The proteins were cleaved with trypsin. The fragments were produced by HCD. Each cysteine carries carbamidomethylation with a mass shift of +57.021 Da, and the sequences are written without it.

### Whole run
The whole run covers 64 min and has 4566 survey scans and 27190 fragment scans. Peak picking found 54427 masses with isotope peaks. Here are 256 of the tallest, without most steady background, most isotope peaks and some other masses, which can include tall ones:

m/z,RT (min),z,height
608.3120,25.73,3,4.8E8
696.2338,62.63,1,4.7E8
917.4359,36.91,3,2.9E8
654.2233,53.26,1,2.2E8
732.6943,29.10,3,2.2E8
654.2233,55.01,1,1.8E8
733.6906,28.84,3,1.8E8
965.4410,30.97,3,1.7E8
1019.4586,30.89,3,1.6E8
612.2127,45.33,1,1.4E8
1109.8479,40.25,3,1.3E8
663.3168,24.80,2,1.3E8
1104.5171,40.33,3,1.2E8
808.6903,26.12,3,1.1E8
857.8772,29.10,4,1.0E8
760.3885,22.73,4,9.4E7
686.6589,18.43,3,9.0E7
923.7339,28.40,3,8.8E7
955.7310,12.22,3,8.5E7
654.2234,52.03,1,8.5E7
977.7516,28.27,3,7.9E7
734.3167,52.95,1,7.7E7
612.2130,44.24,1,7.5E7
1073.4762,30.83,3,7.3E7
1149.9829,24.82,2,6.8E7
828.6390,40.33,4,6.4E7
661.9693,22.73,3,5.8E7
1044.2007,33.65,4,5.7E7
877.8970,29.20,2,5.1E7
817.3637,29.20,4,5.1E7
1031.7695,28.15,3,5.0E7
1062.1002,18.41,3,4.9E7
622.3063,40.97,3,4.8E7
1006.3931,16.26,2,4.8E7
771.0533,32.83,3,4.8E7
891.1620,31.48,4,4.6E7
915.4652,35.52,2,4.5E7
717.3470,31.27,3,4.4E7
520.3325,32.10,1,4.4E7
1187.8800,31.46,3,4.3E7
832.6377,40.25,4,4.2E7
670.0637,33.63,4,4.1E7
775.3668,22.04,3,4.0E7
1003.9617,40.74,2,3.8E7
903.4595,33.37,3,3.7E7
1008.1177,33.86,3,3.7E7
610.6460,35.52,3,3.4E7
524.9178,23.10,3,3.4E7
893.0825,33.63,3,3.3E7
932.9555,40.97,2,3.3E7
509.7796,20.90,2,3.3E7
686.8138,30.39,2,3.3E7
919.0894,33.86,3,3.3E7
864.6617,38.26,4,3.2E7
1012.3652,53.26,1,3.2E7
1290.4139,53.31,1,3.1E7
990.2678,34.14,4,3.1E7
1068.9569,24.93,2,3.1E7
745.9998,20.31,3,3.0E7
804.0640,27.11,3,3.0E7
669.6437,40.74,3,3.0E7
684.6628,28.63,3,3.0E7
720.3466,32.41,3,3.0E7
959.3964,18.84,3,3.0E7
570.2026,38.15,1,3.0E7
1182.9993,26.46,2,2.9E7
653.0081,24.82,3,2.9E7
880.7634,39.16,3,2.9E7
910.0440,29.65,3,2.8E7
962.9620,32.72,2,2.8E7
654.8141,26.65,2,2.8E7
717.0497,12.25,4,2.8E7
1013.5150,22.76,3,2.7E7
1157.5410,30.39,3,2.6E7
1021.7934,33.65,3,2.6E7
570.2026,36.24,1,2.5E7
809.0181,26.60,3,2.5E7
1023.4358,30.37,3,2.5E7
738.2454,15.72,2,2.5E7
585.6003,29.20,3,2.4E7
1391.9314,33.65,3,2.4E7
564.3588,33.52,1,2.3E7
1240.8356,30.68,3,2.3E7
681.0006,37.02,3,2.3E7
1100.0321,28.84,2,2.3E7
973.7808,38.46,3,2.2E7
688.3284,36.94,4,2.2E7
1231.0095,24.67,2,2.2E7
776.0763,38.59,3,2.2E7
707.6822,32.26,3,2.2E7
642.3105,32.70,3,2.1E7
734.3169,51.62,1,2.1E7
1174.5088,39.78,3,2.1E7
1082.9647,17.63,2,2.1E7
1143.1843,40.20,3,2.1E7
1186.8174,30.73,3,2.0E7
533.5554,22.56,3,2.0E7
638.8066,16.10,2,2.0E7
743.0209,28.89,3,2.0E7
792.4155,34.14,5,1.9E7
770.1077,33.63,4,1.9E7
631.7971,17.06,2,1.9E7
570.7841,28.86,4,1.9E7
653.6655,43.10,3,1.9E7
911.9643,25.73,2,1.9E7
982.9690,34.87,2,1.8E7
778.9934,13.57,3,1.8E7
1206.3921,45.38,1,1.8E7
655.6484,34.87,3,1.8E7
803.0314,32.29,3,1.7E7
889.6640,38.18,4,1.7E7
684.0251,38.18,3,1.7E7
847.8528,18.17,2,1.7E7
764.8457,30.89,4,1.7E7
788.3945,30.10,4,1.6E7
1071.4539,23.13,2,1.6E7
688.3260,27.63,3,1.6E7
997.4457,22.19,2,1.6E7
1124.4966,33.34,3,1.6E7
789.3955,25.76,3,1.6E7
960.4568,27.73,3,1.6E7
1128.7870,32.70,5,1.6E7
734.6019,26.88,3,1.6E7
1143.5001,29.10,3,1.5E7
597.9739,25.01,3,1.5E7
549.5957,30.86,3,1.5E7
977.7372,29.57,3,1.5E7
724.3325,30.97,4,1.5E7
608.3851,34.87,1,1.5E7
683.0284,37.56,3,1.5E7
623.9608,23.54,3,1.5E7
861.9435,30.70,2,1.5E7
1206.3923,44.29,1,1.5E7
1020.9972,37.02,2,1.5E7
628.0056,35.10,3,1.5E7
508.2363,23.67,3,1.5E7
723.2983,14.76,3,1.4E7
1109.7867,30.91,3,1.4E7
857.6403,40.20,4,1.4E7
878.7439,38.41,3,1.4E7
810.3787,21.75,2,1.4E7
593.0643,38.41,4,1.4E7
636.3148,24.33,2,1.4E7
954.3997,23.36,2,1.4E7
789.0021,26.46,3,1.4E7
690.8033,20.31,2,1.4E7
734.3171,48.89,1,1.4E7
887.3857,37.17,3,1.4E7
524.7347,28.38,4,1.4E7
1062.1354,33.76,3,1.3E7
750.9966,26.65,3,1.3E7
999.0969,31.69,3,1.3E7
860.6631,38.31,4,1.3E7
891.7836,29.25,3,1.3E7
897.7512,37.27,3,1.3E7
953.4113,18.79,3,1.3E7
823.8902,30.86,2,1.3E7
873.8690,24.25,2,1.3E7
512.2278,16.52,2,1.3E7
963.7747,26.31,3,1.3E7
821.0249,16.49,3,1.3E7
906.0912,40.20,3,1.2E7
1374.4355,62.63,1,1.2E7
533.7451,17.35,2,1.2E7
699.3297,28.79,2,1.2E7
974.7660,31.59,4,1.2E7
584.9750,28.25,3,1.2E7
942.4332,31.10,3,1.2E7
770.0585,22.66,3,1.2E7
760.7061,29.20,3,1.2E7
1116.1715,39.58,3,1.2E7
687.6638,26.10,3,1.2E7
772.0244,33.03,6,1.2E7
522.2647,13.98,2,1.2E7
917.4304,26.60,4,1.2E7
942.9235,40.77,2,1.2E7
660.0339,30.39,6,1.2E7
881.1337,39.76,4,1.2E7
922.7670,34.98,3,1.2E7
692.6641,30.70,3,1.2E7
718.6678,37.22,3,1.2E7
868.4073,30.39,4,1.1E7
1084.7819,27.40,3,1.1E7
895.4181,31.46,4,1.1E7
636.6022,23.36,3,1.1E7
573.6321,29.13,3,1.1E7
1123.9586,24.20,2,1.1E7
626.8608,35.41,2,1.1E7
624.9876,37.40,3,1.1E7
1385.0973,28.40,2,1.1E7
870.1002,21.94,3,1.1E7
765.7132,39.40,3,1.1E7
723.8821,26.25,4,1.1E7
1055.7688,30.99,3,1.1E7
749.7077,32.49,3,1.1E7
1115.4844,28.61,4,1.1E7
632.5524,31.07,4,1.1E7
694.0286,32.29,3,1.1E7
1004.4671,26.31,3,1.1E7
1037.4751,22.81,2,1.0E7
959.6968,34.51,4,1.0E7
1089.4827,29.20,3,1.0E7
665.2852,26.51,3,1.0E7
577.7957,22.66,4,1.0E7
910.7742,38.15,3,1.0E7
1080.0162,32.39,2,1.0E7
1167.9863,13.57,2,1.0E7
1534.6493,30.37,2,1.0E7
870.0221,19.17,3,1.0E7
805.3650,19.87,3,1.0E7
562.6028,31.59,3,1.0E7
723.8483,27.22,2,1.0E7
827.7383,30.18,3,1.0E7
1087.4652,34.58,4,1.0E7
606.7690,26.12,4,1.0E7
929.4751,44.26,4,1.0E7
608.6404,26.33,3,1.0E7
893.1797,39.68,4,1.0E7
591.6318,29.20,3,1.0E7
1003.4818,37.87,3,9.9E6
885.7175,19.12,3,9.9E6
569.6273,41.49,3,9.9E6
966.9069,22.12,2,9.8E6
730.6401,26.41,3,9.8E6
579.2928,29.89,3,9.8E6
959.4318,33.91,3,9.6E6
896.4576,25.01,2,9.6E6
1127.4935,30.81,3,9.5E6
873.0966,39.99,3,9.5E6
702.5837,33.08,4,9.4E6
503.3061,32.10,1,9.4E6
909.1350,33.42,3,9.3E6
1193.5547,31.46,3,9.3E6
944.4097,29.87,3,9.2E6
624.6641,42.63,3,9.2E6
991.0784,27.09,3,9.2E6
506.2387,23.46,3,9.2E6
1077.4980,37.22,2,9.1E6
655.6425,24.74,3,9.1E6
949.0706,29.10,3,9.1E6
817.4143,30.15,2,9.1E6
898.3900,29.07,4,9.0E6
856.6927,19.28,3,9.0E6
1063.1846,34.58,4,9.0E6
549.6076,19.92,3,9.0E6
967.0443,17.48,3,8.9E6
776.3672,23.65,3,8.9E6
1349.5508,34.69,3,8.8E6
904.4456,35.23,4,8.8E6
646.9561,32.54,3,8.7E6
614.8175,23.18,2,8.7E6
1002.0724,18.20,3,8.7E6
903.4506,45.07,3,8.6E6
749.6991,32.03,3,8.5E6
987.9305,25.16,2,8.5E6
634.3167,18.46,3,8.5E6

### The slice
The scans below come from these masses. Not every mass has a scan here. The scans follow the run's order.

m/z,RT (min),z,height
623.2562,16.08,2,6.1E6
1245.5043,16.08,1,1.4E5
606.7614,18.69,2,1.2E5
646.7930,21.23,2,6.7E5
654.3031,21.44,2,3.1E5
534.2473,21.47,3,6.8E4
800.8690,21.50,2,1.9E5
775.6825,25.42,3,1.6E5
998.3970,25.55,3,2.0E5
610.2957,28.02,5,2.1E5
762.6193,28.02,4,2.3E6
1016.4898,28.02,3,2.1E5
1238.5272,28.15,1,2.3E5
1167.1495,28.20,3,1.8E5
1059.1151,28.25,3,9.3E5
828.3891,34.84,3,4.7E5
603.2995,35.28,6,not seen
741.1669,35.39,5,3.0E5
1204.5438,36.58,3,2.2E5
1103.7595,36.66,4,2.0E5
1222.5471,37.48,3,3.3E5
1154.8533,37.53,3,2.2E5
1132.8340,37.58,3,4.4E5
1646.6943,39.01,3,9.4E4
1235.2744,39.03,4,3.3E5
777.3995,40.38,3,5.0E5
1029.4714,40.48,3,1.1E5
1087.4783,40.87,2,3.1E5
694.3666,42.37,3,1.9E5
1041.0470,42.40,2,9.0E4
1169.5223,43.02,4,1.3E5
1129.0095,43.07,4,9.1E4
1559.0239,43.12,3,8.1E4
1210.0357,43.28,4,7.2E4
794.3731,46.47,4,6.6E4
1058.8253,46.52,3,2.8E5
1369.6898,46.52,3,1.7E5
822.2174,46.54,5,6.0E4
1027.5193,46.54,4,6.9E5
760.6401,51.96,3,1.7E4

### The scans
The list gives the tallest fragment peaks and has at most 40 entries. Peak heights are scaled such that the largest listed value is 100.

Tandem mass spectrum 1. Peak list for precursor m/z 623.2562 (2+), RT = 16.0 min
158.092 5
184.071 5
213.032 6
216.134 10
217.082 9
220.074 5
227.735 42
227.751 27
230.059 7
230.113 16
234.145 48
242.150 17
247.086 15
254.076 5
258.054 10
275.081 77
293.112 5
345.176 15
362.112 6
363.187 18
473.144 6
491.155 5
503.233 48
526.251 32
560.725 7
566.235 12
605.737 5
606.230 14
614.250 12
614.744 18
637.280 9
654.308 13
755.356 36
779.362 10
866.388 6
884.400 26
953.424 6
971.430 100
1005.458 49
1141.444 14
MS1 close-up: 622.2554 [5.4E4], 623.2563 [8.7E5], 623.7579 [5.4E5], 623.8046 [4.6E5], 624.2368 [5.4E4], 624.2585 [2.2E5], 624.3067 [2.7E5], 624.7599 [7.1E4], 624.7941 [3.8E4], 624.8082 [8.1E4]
Identified fragments: 234.145 -> y2, 363.187 -> y3, 526.251 -> y4, 654.308 -> y5, 755.356 -> y6, 884.400 -> y7, 971.430 -> y8, 566.235 -> y9^2, 275.081 -> b2, 362.112 -> b3, 491.155 -> b4, 216.134 -> y2-18, 345.176 -> y3-18, 637.280 -> y5-17, 866.388 -> y7-18, 953.424 -> y8-18, 258.054 -> b2-17, 473.144 -> b4-18, 247.086 -> a2, 614.250 -> p-18^2, 614.744 -> p-17^2, 217.082 -> internal SE, 230.113 -> internal TQ, 293.112 -> internal YE
Interpretation: NCSETQYESK, probability 0.99

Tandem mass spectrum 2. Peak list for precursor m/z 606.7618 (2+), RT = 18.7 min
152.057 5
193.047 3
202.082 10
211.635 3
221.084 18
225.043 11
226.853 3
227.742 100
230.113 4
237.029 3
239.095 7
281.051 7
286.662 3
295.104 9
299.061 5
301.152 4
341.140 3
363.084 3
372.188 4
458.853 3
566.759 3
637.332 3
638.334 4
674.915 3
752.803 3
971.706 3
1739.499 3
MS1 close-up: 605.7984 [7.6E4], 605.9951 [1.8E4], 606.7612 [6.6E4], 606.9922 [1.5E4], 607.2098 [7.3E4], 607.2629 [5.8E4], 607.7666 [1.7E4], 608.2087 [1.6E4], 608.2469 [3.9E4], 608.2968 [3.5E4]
Identified fragments: 202.082 -> b2, 301.152 -> b3, 372.188 -> b4
Interpretation: SNVASTAACSSAS, probability 0.65

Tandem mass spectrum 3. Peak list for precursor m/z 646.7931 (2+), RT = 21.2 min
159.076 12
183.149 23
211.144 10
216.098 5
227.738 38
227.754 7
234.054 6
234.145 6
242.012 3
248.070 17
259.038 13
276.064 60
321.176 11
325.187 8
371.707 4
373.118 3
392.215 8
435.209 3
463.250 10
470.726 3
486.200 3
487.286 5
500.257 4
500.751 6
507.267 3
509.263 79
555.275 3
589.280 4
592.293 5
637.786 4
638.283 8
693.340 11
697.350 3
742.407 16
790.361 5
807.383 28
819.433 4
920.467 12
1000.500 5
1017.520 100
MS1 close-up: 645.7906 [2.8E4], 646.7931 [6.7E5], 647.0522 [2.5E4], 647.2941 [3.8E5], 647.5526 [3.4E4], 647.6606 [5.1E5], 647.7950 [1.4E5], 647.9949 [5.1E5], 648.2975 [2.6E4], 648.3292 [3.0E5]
Identified fragments: 234.145 -> y2, 321.176 -> y3, 392.215 -> y4, 463.250 -> y5, 592.293 -> y6, 693.340 -> y7, 807.383 -> y8, 920.467 -> y9, 1017.520 -> y10, 509.263 -> y10^2, 589.280 -> y11^2, 276.064 -> b2, 373.118 -> b3, 486.200 -> b4, 790.361 -> y8-17, 1000.500 -> y10-17, 500.257 -> y10-18^2, 500.751 -> y10-17^2, 248.070 -> a2, 637.786 -> p-18^2, 638.283 -> p-17^2, 159.076 -> internal AS, 183.149 -> internal PL-28, 211.144 -> internal PL, 216.098 -> internal NT, 325.187 -> internal PLN, 555.275 -> internal PLNTE
Interpretation: DCPLNTEAASSK, probability 0.99

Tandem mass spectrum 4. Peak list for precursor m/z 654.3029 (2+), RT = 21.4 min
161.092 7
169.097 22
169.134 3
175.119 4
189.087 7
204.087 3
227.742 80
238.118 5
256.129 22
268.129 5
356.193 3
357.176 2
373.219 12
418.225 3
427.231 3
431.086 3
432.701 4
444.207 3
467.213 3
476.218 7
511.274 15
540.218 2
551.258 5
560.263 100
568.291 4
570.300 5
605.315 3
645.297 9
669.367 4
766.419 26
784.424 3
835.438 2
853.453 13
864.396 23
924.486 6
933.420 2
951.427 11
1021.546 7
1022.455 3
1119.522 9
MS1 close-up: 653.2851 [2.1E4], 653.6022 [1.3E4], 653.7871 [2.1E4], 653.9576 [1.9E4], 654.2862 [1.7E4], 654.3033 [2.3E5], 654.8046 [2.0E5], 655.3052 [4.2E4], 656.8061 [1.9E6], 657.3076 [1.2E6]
Identified fragments: 175.119 -> y1, 373.219 -> y3, 540.218 -> y4, 864.396 -> y7, 432.701 -> y7^2, 951.427 -> y8, 476.218 -> y8^2, 1022.455 -> y9, 1119.522 -> y10, 560.263 -> y10^2, 189.087 -> b2, 357.176 -> b4, 444.207 -> b5, 356.193 -> y3-17, 570.300 -> y5-98, 669.367 -> y6-98, 766.419 -> y7-98, 853.453 -> y8-98, 933.420 -> y8-18, 427.231 -> y8-98^2, 467.213 -> y8-18^2, 924.486 -> y9-98, 1021.546 -> y10-98, 511.274 -> y10-98^2, 551.258 -> y10-18^2, 268.129 -> b3-18, 161.092 -> a2, 605.315 -> p-98^2, 645.297 -> p-18^2, 169.097 -> internal PA, 238.118 -> internal PAS-18, 256.129 -> internal PAS
Interpretation: STPASPVQS(ph)PTR, probability 0.99

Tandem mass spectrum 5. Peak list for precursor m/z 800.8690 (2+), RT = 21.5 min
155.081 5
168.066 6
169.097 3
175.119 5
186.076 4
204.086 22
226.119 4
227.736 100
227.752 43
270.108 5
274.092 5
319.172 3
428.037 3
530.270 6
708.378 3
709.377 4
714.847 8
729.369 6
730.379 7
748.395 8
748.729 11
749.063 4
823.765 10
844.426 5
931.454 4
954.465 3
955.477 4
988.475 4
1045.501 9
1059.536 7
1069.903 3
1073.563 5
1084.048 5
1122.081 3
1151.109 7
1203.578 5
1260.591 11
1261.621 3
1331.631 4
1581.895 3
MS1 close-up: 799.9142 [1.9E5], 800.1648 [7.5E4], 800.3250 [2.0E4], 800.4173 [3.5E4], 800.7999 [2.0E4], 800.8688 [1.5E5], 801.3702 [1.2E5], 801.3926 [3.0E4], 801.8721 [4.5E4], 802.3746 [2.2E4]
Identified fragments: 175.119 -> y1, 319.172 -> y3, 730.379 -> y8, 844.426 -> y10, 931.454 -> y11, 988.475 -> y12, 1045.501 -> y13, 1203.578 -> y15, 1260.591 -> y16, 1331.631 -> y17, 714.847 -> y18^2, 270.108 -> b3
Interpretation: DGPAGGTGGSGGPGGSLGSR, probability 0.99

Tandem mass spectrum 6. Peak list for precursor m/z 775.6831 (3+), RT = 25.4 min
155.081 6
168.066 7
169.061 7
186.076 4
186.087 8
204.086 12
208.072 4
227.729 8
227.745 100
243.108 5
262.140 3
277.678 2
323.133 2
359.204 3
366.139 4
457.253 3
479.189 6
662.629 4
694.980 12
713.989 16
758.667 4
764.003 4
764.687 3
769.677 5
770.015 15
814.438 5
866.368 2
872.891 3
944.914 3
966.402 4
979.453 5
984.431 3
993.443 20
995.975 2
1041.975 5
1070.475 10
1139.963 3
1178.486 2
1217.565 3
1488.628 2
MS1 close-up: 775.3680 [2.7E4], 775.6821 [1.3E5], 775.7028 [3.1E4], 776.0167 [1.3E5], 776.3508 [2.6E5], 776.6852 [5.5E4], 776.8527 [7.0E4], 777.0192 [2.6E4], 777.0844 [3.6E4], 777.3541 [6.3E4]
Identified fragments: 262.140 -> y2, 479.189 -> y4, 966.402 -> y8, 872.891 -> y15^2, 944.914 -> y17^2, 993.443 -> y18^2, 1041.975 -> y19^2, 694.980 -> y19^3, 1070.475 -> y20^2, 713.989 -> y20^3, 186.087 -> b2, 243.108 -> b3, 984.431 -> y18-18^2, 169.061 -> b2-17, 323.133 -> b4-17, 769.677 -> p-18^3, 770.015 -> p-17^3
Interpretation: GQGPPGSGQSQQHIECVVCGDK, probability 0.90

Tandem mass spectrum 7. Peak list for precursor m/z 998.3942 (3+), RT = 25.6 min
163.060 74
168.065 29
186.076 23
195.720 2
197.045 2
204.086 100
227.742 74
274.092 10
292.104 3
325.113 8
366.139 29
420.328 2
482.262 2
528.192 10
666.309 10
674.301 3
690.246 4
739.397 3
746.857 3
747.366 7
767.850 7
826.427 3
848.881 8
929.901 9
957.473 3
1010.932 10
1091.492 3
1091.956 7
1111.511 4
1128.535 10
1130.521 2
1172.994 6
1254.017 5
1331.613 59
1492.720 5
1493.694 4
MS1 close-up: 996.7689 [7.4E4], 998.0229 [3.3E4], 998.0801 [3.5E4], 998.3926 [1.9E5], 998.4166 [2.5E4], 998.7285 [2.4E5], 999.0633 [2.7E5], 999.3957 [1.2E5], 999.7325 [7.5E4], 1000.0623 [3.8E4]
Identified fragments: 482.262 -> y4, 739.397 -> y7, 826.427 -> y8, 957.473 -> y9, 168.065 -> ox HexNAc-2H2O, 186.076 -> ox HexNAc-H2O, 204.086 -> ox HexNAc, 366.139 -> ox HexHexNAc, 528.192 -> ox Hex2HexNAc, 666.309 -> Y1^2, 674.301 -> Y5^3, 767.850 -> Y2^2, 848.881 -> Y3^2, 929.901 -> Y4^2, 1010.932 -> Y5^2, 1128.535 -> Y0, 1331.613 -> Y1
Interpretation: GNMSSLGFTSK plus an N-glycan near 1865 Da; its composition is open, probability 0.90

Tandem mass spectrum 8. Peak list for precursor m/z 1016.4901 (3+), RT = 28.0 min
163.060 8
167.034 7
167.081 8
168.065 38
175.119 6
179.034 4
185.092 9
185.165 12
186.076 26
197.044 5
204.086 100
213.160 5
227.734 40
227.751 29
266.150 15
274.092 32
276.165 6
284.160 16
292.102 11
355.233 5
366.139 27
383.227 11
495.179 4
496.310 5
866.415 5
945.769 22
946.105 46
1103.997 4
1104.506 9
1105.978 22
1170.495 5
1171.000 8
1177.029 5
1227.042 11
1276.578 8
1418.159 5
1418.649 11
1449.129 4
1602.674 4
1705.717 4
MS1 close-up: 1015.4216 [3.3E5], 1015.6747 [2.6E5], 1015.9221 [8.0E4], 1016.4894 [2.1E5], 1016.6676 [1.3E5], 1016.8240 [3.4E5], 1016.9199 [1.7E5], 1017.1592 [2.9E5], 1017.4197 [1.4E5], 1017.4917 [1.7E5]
Identified fragments: 175.119 -> y1, 276.165 -> y2, 866.415 -> y8, 1105.978 -> y20^2, 1170.495 -> y21^2, 1227.042 -> y22^2, 1276.578 -> y23^2, 1418.159 -> y26^2, 945.769 -> y26^3, 213.160 -> b2, 496.310 -> b5, 185.165 -> a2, 946.105 -> y26^3 13C, 1171.000 -> y21^2 13C, 1418.649 -> y26^2 13C
Interpretation: VIPSVVIEPASNHEGEEHQETTTGTETR, probability 0.90

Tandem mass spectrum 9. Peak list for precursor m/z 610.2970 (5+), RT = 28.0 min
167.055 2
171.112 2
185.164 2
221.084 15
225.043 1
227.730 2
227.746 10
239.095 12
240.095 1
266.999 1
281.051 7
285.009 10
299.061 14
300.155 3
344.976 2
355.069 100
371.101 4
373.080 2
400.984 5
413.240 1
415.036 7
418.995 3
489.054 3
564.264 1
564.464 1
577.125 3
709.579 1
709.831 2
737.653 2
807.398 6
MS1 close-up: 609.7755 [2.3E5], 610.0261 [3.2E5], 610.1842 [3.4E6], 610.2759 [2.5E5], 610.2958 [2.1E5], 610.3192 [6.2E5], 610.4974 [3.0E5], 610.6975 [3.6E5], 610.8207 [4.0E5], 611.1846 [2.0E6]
Identified fragments: 737.653 -> y20^3, 185.164 -> a2
Interpretation: VIPSVVIEPASNHEGEEHQETTTGTETR, probability 0.60

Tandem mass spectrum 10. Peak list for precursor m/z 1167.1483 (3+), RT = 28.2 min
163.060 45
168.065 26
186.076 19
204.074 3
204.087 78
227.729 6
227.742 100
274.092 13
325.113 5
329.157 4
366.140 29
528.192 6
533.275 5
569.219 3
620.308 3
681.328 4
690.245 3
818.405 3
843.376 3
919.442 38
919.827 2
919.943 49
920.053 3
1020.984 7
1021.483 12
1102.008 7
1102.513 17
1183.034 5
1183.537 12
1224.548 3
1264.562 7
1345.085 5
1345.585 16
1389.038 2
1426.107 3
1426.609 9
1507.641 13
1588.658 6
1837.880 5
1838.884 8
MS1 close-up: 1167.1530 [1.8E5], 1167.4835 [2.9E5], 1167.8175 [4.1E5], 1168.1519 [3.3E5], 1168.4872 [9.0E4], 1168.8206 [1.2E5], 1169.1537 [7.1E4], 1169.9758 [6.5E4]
Identified fragments: 533.275 -> y5, 620.308 -> y6, 329.157 -> b3, 1102.513 -> b10, 168.065 -> ox HexNAc-2H2O, 186.076 -> ox HexNAc-H2O, 204.087 -> ox HexNAc, 366.140 -> ox HexHexNAc, 528.192 -> ox Hex2HexNAc, 919.442 -> Y1^2, 1020.984 -> Y2^2, 1102.008 -> Y3^2, 1183.034 -> Y4^2, 1837.880 -> Y1, 919.943 -> Y1^2 13C, 1021.483 -> Y2^2 13C, 1183.537 -> Y4^2 13C, 1838.884 -> Y1 13C
Interpretation: RGDLNINMTSPMGTK plus an N-glycan near 1865 Da; its composition is open, probability 0.90

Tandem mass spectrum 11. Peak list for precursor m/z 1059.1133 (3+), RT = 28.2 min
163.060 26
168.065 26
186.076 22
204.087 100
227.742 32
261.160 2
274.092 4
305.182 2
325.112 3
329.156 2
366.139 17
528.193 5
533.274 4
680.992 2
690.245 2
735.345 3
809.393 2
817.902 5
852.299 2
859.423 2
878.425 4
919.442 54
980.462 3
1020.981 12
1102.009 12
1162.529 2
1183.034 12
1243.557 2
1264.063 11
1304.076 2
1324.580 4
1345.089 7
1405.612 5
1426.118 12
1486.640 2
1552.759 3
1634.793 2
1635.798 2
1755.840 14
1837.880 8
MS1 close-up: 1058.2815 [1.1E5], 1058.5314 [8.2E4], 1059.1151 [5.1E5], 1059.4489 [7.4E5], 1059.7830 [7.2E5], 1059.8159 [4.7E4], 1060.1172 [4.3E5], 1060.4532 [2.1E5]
Identified fragments: 305.182 -> y3, 533.274 -> y5, 329.156 -> b3, 168.065 -> ox HexNAc-2H2O, 186.076 -> ox HexNAc-H2O, 204.087 -> ox HexNAc, 366.139 -> ox HexHexNAc, 528.193 -> ox Hex2HexNAc, 680.992 -> Y2^3, 817.902 -> Y0^2, 919.442 -> Y1^2, 1020.981 -> Y2^2, 1102.009 -> Y3^2, 1183.034 -> Y4^2, 1264.063 -> Y5^2, 1634.793 -> Y0, 1837.880 -> Y1, 1635.798 -> Y0 13C
Interpretation: RGDLNINMTSPMGTK, glycosylated (about 1541 Da of glycan, composition uncertain), probability 0.90

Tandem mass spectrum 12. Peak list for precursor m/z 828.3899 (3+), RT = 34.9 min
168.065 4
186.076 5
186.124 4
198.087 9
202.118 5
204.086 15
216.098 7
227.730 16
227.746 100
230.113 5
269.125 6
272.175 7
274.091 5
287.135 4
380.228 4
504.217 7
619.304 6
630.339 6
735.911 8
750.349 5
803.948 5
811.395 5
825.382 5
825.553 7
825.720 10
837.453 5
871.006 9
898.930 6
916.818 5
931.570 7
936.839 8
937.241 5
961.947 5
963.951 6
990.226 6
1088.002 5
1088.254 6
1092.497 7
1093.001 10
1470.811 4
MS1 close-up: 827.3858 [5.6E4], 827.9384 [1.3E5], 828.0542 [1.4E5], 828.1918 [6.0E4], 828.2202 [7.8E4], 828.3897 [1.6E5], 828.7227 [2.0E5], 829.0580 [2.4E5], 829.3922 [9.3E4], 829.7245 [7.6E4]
Identified fragments: 963.951 -> y18^2, 1092.497 -> y21^2, 825.382 -> y15-18^2, 272.175 -> a2, 1093.001 -> y21^2 13C
Interpretation: LWGAEMGANEHGVCIANEAINAR, probability 0.50

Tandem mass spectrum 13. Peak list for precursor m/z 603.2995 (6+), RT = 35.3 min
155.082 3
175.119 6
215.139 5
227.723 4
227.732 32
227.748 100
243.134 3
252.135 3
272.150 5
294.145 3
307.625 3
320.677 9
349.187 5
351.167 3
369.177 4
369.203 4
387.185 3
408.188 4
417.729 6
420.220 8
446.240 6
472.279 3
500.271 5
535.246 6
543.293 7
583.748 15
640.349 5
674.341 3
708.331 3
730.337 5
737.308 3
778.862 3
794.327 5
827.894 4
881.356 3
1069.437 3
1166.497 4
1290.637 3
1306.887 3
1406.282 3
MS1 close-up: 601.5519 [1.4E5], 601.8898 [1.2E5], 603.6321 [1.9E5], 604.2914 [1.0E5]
Identified fragments: 175.119 -> y1, 420.220 -> y4, 535.246 -> y5, 737.308 -> y7, 794.327 -> y8, 881.356 -> y9, 1069.437 -> y11, 1166.497 -> y12, 583.748 -> y12^2, 730.337 -> y15^2, 778.862 -> y16^2, 243.134 -> b2, 387.185 -> b4, 500.271 -> b5, 369.177 -> b4-18, 215.139 -> a2, 472.279 -> a5, 252.135 -> internal GPP, 349.187 -> internal GPPP, 446.240 -> internal PPPPG, 543.293 -> internal PPPPPG
Interpretation: ELSGLPSGPSVGSGPPPPPPGPPPPPVPTSSGSDDSASR, probability 0.90

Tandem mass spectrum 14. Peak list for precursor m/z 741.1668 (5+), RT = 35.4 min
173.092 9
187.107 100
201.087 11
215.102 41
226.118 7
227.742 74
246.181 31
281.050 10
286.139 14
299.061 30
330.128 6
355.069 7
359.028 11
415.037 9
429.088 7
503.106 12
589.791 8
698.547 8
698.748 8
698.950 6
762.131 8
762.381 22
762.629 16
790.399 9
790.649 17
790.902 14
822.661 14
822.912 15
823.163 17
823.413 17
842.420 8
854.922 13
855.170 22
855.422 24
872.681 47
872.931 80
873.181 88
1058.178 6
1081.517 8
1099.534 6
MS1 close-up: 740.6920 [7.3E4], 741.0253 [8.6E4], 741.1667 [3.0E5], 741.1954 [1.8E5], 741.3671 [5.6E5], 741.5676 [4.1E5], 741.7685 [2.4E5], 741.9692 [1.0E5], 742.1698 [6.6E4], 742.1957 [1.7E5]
Identified fragments: 246.181 -> y2, 1081.517 -> y10, 589.791 -> y11^2, 842.420 -> y24^3, 215.102 -> b2, 286.139 -> b3, 187.107 -> a2, 330.128 -> internal AEE
Interpretation: DVAEEISNYRPTIDTLHEQAGALPQAHAESPDVK, probability 0.60

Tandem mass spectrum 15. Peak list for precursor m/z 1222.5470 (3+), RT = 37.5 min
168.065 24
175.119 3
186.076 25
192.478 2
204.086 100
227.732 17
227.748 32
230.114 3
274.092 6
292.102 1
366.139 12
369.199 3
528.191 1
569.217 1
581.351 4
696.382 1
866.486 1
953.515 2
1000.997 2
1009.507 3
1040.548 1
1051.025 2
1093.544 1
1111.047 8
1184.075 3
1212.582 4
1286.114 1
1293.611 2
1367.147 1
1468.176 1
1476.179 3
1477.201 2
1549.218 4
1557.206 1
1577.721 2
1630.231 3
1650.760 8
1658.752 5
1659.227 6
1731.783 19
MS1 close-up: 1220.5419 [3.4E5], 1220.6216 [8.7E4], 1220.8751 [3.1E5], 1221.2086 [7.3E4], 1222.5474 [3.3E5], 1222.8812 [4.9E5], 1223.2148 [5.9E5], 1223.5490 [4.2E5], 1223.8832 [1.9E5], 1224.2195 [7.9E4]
Identified fragments: 175.119 -> y1, 369.199 -> y3, 581.351 -> y5, 696.382 -> y6, 866.486 -> y8, 953.515 -> y9, 1040.548 -> y10, 230.114 -> b2, 168.065 -> ox HexNAc-2H2O, 186.076 -> ox HexNAc-H2O, 204.086 -> ox HexNAc, 366.139 -> ox HexHexNAc, 528.191 -> ox Hex2HexNAc, 1009.507 -> Y0^2, 1111.047 -> Y1^2, 1184.075 -> Y1+Fuc^2, 1212.582 -> Y2^2, 1293.611 -> Y3^2
Interpretation: TQLTCFLNSSGIDIVGHR, glycosylated (about 1648 Da of glycan, composition uncertain), probability 0.90

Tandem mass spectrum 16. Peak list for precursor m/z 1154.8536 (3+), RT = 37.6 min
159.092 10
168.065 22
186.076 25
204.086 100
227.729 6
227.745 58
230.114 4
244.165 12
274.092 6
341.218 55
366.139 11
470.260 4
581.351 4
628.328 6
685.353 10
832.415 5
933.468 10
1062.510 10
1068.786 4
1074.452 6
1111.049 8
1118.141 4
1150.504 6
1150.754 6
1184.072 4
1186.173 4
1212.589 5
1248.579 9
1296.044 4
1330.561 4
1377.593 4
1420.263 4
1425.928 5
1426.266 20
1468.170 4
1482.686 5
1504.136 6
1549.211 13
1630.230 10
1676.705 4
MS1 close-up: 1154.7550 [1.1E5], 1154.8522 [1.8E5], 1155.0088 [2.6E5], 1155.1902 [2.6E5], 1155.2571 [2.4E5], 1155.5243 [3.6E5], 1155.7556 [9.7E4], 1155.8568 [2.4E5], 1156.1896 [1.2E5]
Identified fragments: no ion series assigned
Interpretation: no reliable match

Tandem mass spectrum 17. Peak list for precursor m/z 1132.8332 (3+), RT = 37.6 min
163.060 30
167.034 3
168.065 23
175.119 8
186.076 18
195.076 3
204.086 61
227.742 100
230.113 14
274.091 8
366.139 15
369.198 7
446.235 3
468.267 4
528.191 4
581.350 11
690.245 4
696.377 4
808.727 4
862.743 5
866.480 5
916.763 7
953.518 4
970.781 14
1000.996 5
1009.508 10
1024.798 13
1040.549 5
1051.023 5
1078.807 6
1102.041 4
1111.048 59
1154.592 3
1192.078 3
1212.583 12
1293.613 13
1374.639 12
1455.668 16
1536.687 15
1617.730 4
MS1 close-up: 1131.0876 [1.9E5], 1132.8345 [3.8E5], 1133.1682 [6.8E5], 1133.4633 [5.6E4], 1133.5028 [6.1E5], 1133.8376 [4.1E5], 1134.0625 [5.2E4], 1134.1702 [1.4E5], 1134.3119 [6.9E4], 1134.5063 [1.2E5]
Identified fragments: 175.119 -> y1, 369.198 -> y3, 468.267 -> y4, 581.350 -> y5, 696.377 -> y6, 866.480 -> y8, 953.518 -> y9, 1040.549 -> y10, 1154.592 -> y11, 230.113 -> b2, 168.065 -> ox HexNAc-2H2O, 186.076 -> ox HexNAc-H2O, 204.086 -> ox HexNAc, 366.139 -> ox HexHexNAc, 528.191 -> ox Hex2HexNAc, 808.727 -> Y2^3, 862.743 -> Y3^3, 916.763 -> Y4^3, 970.781 -> Y5^3, 1009.508 -> Y0^2, 1111.048 -> Y1^2, 1212.583 -> Y2^2, 1293.613 -> Y3^2, 1374.639 -> Y4^2, 1455.668 -> Y5^2
Interpretation: TQLTCFLNSSGIDIVGHR with an N-glycan of about 1378 Da, composition not settled, probability 0.90

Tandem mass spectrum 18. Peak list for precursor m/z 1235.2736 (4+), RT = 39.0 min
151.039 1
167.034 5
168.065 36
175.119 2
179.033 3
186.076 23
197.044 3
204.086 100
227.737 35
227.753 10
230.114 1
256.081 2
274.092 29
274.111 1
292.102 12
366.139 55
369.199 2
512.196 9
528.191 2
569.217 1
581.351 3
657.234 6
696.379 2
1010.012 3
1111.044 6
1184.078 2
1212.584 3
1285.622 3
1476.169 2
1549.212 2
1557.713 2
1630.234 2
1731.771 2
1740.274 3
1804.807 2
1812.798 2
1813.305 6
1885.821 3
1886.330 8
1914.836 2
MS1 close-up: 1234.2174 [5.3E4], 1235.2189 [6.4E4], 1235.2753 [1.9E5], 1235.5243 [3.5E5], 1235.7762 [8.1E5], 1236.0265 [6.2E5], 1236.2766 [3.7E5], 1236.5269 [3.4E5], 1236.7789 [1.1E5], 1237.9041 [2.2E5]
Identified fragments: 175.119 -> y1, 369.199 -> y3, 581.351 -> y5, 696.379 -> y6, 230.114 -> b2, 168.065 -> ox HexNAc-2H2O, 186.076 -> ox HexNAc-H2O, 204.086 -> ox HexNAc, 274.092 -> ox NeuAc-H2O, 292.102 -> ox NeuAc, 366.139 -> ox HexHexNAc, 512.196 -> ox HexHexNAcFuc, 528.191 -> ox Hex2HexNAc, 657.234 -> ox HexHexNAcNeuAc, 1111.044 -> Y1^2, 1184.078 -> Y1+Fuc^2, 1212.584 -> Y2^2, 1285.622 -> Y2+Fuc^2
Interpretation: TQLTCFLN(HexNAc6Hex6Fuc1NeuAc2)SSGIDIVGHR picked at isotope +1, probability 0.90

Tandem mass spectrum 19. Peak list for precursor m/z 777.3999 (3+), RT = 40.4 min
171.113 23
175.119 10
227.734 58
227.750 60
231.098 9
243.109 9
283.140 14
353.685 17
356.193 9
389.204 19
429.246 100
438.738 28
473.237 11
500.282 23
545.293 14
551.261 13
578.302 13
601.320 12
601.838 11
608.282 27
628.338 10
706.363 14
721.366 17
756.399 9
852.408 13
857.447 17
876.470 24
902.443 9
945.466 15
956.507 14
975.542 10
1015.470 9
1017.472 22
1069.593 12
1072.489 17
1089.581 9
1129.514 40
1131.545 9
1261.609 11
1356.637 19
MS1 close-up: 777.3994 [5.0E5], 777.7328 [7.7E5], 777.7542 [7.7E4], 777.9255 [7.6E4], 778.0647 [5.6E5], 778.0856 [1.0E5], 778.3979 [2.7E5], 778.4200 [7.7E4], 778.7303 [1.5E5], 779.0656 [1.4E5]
Identified fragments: 429.246 -> y4, 500.282 -> y5, 628.338 -> y6, 756.399 -> y7, 857.447 -> y8, 1017.472 -> y9, 1261.609 -> y11, 171.113 -> b2, 601.320 -> b6, 956.507 -> b9, 1069.593 -> b10, 283.140 -> internal PGQ, 356.193 -> internal INQ
Interpretation: AVTESINQLIMLCTQQAPGQK, probability 0.99

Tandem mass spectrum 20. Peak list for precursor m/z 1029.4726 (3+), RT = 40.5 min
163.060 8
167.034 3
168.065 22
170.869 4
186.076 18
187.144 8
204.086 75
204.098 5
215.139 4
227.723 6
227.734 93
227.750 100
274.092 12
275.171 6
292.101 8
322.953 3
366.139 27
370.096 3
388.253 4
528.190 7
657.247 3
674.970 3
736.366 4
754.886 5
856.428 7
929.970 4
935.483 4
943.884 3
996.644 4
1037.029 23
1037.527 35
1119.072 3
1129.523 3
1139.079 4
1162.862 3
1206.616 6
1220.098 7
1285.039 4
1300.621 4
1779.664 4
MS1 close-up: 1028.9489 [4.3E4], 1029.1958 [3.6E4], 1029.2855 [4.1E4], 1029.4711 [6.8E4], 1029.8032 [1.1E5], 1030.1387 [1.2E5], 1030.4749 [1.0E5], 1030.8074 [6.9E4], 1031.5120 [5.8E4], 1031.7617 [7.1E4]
Identified fragments: 275.171 -> y3, 388.253 -> y4, 754.886 -> y14^2, 215.139 -> b2, 736.366 -> b6, 187.144 -> a2, 168.065 -> ox HexNAc-2H2O, 186.076 -> ox HexNAc-H2O, 204.086 -> ox HexNAc, 366.139 -> ox HexHexNAc, 528.190 -> ox Hex2HexNAc, 935.483 -> Y0^2, 1037.029 -> Y1^2, 1300.621 -> Y4^2, 1037.527 -> Y1^2 13C
Interpretation: TLFPNYFNGSEIVIAGK carrying about 1216 Da of N-glycan of unsettled composition, probability 0.90

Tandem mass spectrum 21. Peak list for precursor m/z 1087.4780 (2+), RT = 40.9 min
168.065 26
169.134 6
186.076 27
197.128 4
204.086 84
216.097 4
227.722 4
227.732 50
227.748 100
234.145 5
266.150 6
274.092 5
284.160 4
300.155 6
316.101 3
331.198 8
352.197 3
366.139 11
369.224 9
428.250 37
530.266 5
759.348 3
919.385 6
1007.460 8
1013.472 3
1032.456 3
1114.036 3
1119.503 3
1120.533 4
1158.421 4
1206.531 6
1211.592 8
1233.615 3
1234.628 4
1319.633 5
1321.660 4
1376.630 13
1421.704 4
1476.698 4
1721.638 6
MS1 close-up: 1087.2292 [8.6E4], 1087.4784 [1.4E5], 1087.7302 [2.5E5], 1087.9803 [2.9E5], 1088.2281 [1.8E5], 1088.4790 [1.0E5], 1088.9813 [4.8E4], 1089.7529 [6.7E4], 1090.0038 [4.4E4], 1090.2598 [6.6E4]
Identified fragments: 369.224 -> y3, 1007.460 -> y8, 1120.533 -> y9, 1233.615 -> y10, 1421.704 -> y12, 352.197 -> y3-17, 1234.628 -> y10 13C
Interpretation: DGEGACYTSLISDICYPPR, probability 0.90

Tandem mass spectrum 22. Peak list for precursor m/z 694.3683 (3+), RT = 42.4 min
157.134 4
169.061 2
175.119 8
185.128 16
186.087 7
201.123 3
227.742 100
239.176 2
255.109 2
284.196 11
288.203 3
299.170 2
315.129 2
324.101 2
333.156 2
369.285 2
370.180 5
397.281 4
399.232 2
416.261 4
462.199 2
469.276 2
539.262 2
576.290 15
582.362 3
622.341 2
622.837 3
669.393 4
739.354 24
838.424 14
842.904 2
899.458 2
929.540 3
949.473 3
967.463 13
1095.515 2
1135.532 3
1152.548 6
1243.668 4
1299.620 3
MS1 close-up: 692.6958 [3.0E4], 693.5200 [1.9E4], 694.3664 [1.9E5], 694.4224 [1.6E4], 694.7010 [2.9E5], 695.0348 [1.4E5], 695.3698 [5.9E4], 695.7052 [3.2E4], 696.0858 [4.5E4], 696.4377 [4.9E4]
Identified fragments: 175.119 -> y1, 288.203 -> y2, 416.261 -> y3, 576.290 -> y4, 739.354 -> y5, 370.180 -> y5^2, 838.424 -> y6, 967.463 -> y7, 1095.515 -> y8, 1152.548 -> y9, 1299.620 -> y10, 842.904 -> y14^2, 899.458 -> y15^2, 185.128 -> b2, 284.196 -> b3, 397.281 -> b4, 582.362 -> b6, 669.393 -> b7, 929.540 -> b9, 1243.668 -> b12, 399.232 -> y3-17, 539.262 -> y8-18^2, 1135.532 -> y9-17, 157.134 -> a2, 369.285 -> a4, 186.087 -> internal GQ, 201.123 -> internal SL, 299.170 -> internal IGQ, 315.129 -> internal GQE, 324.101 -> internal YC, 333.156 -> internal FGQ, 462.199 -> internal FGQE
Interpretation: IAVIGQSLFGQEVYCQLR, probability 0.99

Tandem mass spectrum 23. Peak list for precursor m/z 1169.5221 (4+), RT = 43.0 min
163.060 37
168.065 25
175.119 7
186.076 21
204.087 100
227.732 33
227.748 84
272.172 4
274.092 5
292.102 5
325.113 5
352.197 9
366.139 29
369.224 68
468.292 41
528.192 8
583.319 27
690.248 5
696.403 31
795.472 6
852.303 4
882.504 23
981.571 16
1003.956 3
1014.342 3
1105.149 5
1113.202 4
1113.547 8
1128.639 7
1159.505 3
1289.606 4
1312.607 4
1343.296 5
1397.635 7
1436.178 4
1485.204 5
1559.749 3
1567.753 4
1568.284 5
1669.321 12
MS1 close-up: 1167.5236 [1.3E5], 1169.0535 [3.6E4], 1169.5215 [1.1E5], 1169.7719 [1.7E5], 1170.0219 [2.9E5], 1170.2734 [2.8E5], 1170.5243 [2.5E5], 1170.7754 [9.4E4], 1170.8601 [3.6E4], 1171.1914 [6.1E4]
Identified fragments: no ion series assigned
Interpretation: unidentified

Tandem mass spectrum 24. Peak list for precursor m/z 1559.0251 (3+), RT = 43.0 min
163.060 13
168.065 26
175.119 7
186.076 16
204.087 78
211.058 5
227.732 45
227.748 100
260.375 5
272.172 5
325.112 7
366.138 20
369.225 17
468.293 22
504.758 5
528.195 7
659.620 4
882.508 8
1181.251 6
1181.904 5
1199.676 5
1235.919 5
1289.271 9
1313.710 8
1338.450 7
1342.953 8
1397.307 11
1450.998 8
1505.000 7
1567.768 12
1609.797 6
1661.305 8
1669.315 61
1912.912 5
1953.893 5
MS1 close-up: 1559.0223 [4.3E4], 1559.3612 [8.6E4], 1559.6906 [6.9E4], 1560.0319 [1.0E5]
Identified fragments: 175.119 -> y1, 272.172 -> y2, 369.225 -> y3, 468.293 -> y4, 882.508 -> y8, 1199.676 -> y11, 1313.710 -> y12, 168.065 -> ox HexNAc-2H2O, 186.076 -> ox HexNAc-H2O, 204.087 -> ox HexNAc, 366.138 -> ox HexHexNAc, 528.195 -> ox Hex2HexNAc, 1342.953 -> Y5^3, 1567.768 -> Y0^2, 1669.315 -> Y1^2
Interpretation: AVYQCN(HexNAc2Hex7)TSNEHGYLLANAFVSVLDVPPR, probability 0.90

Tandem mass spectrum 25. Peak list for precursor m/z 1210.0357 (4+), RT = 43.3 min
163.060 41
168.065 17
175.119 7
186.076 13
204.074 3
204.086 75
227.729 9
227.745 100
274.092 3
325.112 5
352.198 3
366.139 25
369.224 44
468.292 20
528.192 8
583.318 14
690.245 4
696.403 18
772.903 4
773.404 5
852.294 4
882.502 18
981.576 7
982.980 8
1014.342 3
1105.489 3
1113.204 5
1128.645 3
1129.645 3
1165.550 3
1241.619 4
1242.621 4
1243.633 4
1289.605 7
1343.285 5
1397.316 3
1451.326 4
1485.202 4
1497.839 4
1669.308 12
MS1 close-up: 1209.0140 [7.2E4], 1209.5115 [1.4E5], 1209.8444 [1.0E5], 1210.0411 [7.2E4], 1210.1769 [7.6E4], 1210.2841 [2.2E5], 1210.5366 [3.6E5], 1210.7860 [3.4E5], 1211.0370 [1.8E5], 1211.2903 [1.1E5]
Identified fragments: no ion series assigned
Interpretation: none found

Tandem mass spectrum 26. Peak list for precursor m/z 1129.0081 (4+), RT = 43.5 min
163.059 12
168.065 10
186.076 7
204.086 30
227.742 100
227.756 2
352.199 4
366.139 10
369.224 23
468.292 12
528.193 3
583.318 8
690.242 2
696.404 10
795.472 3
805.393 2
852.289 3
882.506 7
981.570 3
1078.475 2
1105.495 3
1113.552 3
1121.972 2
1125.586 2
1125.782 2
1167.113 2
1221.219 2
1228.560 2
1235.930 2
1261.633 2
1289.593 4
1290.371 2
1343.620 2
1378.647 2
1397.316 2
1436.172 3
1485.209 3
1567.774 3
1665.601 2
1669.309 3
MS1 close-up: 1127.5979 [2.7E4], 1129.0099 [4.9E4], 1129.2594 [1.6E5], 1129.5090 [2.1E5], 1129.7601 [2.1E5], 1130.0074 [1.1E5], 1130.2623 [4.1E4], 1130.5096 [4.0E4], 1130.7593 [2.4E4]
Identified fragments: 369.224 -> y3, 468.292 -> y4, 583.318 -> y5, 696.404 -> y6, 795.472 -> y7, 882.506 -> y8, 981.570 -> y9, 352.199 -> y3-17, 168.065 -> ox HexNAc-2H2O, 186.076 -> ox HexNAc-H2O, 204.086 -> ox HexNAc, 366.139 -> ox HexHexNAc, 528.193 -> ox Hex2HexNAc, 1567.774 -> Y0^2, 1669.309 -> Y1^2
Interpretation: AVYQCN(HexNAc2Hex6)TSNEHGYLLANAFVSVLDVPPR, probability 0.90

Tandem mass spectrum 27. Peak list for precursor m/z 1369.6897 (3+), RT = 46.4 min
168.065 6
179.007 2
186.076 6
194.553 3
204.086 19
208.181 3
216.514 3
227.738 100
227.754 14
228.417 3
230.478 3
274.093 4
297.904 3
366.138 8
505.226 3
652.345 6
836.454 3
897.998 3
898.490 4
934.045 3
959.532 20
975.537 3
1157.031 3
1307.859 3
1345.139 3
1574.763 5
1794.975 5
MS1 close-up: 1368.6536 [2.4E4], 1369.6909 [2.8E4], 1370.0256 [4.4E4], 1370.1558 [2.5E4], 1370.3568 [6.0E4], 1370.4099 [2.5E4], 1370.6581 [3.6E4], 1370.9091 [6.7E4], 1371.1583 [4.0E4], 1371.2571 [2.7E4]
Identified fragments: 652.345 -> y5, 959.532 -> y8, 1794.975 -> y17, 897.998 -> y17^2, 1574.763 -> b31^2
Interpretation: SQQQKPEEEAVSSSQSPAATEIPGPLGSDLVPPLPFFNK, probability 0.60

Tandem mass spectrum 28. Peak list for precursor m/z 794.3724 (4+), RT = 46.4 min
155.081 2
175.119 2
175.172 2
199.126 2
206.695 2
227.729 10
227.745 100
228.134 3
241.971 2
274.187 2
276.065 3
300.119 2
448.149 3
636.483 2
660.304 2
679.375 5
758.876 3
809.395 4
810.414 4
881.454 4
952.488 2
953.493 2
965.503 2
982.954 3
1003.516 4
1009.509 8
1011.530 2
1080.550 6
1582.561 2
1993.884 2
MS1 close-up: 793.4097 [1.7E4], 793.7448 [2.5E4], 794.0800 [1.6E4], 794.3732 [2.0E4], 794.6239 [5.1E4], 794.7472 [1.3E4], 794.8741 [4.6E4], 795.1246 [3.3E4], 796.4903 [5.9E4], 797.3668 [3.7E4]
Identified fragments: 175.119 -> y1, 274.187 -> y2, 679.375 -> y5, 810.414 -> y6, 881.454 -> y7, 952.488 -> y8, 1009.509 -> y9, 1080.550 -> y10, 758.876 -> b15^2, 809.395 -> b16^2, 300.119 -> b3-18, 448.149 -> internal TACD, 953.493 -> y8 13C
Interpretation: ESTFGYVHGVSGPVVTACDMAGAAMYELVR, probability 0.90

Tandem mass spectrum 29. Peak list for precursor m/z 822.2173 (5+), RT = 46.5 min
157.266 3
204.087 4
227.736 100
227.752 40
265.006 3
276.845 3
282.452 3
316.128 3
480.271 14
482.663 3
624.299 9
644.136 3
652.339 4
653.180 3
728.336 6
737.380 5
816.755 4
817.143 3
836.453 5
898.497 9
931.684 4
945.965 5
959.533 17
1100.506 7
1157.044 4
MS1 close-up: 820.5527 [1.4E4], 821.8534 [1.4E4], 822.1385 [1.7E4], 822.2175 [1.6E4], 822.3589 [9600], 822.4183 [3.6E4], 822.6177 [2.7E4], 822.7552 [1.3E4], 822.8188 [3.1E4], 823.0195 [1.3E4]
Identified fragments: 652.339 -> y5, 959.533 -> y8, 480.271 -> y8^2, 1100.506 -> b21^2, 1157.044 -> b22^2
Interpretation: SQQQKPEEEAVSSSQSPAATEIPGPLGSDLVPPLPFFNK, probability 0.60

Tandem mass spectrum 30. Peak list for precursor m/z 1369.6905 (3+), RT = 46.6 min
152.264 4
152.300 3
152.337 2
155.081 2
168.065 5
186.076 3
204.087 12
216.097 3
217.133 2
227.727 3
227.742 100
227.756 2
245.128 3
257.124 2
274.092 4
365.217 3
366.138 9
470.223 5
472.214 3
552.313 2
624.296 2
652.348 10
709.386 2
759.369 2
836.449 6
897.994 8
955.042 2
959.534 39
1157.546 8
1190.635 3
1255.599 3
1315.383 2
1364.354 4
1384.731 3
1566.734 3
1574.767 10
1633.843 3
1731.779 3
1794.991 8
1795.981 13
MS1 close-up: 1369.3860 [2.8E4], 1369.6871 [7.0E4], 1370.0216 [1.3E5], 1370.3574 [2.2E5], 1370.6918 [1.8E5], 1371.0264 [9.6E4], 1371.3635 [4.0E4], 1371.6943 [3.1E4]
Identified fragments: 652.348 -> y5, 959.534 -> y8, 1794.991 -> y17, 897.994 -> y17^2, 216.097 -> b2, 472.214 -> b4, 1574.767 -> b31^2, 365.217 -> internal IPGP, 470.223 -> internal PAATE, 1795.981 -> y17 13C
Interpretation: SQQQKPEEEAVSSSQSPAATEIPGPLGSDLVPPLPFFNK, probability 0.60

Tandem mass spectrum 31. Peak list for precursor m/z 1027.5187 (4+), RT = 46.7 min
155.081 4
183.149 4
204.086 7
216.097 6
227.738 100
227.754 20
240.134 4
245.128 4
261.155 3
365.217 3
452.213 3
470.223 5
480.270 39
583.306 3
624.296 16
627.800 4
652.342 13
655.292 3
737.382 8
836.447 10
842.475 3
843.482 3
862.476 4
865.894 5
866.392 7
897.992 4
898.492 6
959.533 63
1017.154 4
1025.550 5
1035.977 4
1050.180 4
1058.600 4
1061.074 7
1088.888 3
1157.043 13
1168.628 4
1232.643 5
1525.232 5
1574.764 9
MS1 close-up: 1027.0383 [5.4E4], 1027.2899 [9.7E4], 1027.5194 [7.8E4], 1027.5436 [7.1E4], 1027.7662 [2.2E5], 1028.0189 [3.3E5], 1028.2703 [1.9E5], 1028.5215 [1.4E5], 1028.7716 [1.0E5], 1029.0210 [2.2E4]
Identified fragments: 261.155 -> y2, 652.342 -> y5, 862.476 -> y7, 959.533 -> y8, 480.270 -> y8^2, 1058.600 -> y9, 897.992 -> y17^2, 216.097 -> b2, 627.800 -> b11^2, 865.894 -> b16^2, 1035.977 -> b20^2, 1157.043 -> b22^2, 1525.232 -> b30^2, 1574.764 -> b31^2, 1061.074 -> y20-17^2, 155.081 -> internal PG, 240.134 -> internal PAA, 245.128 -> internal PF, 365.217 -> internal IPGP, 470.223 -> internal PAATE, 583.306 -> internal PAATEI, 655.292 -> internal PEEEAV, 866.392 -> b16^2 13C, 898.492 -> y17^2 13C
Interpretation: SQQQKPEEEAVSSSQSPAATEIPGPLGSDLVPPLPFFNK, probability 0.90

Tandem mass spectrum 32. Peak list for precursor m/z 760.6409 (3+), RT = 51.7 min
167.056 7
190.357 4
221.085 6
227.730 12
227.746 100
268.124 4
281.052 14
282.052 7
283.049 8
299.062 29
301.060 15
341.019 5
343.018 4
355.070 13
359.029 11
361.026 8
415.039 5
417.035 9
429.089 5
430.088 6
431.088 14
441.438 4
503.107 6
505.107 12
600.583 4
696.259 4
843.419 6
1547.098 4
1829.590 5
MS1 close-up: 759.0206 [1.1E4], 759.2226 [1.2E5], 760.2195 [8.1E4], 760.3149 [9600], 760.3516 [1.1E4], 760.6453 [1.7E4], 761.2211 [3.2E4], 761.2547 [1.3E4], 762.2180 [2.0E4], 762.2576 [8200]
Identified fragments: no ion series assigned
Interpretation: unknown

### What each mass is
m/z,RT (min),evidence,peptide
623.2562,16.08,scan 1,NCSETQYESK
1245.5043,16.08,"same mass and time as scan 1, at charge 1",NCSETQYESK
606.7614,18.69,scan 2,SNVASTAACSSAS (uncertain)
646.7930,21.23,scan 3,DCPLNTEAASSK
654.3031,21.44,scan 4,STPASPVQS(ph)PTR
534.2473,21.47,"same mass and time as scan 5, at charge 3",DGPAGGTGGSGGPGGSLGSR
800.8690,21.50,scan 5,DGPAGGTGGSGGPGGSLGSR
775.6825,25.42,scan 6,GQGPPGSGQSQQHIECVVCGDK
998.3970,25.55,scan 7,GNMSSLGFTSK plus an N-glycan near 1865 Da; its composition is open
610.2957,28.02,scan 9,VIPSVVIEPASNHEGEEHQETTTGTETR (uncertain)
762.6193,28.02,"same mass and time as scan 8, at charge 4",VIPSVVIEPASNHEGEEHQETTTGTETR
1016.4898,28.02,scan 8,VIPSVVIEPASNHEGEEHQETTTGTETR
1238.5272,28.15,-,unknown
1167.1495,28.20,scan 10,RGDLNINMTSPMGTK plus an N-glycan near 1865 Da; its composition is open
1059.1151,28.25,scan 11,"RGDLNINMTSPMGTK with an N-glycan of about 1541 Da, composition not settled"
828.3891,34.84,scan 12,LWGAEMGANEHGVCIANEAINAR (uncertain)
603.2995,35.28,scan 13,ELSGLPSGPSVGSGPPPPPPGPPPPPVPTSSGSDDSASR
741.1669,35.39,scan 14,DVAEEISNYRPTIDTLHEQAGALPQAHAESPDVK (uncertain)
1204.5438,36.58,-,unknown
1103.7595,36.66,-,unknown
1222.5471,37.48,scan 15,TQLTCFLNSSGIDIVGHR carrying about 1648 Da of N-glycan of unsettled composition
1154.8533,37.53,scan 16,unknown
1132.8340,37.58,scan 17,"TQLTCFLNSSGIDIVGHR, glycosylated (about 1378 Da of glycan, composition uncertain)"
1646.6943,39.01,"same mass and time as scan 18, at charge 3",TQLTCFLN(HexNAc6Hex6Fuc1NeuAc2)SSGIDIVGHR picked at isotope +1
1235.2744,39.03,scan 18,TQLTCFLN(HexNAc6Hex6Fuc1NeuAc2)SSGIDIVGHR picked at isotope +1
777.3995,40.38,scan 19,AVTESINQLIMLCTQQAPGQK
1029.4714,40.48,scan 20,TLFPNYFNGSEIVIAGK carrying about 1216 Da of N-glycan of unsettled composition
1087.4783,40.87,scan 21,DGEGACYTSLISDICYPPR
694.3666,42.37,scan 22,IAVIGQSLFGQEVYCQLR
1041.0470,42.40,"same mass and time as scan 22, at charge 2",IAVIGQSLFGQEVYCQLR
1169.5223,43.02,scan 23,unknown
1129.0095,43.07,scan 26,AVYQCN(HexNAc2Hex6)TSNEHGYLLANAFVSVLDVPPR
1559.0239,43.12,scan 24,AVYQCN(HexNAc2Hex7)TSNEHGYLLANAFVSVLDVPPR
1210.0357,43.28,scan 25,unknown
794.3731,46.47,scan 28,ESTFGYVHGVSGPVVTACDMAGAAMYELVR
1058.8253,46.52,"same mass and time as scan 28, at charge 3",ESTFGYVHGVSGPVVTACDMAGAAMYELVR
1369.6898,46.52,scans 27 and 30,SQQQKPEEEAVSSSQSPAATEIPGPLGSDLVPPLPFFNK (uncertain)
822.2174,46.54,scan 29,SQQQKPEEEAVSSSQSPAATEIPGPLGSDLVPPLPFFNK (uncertain)
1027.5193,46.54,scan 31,SQQQKPEEEAVSSSQSPAATEIPGPLGSDLVPPLPFFNK
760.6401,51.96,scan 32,unknown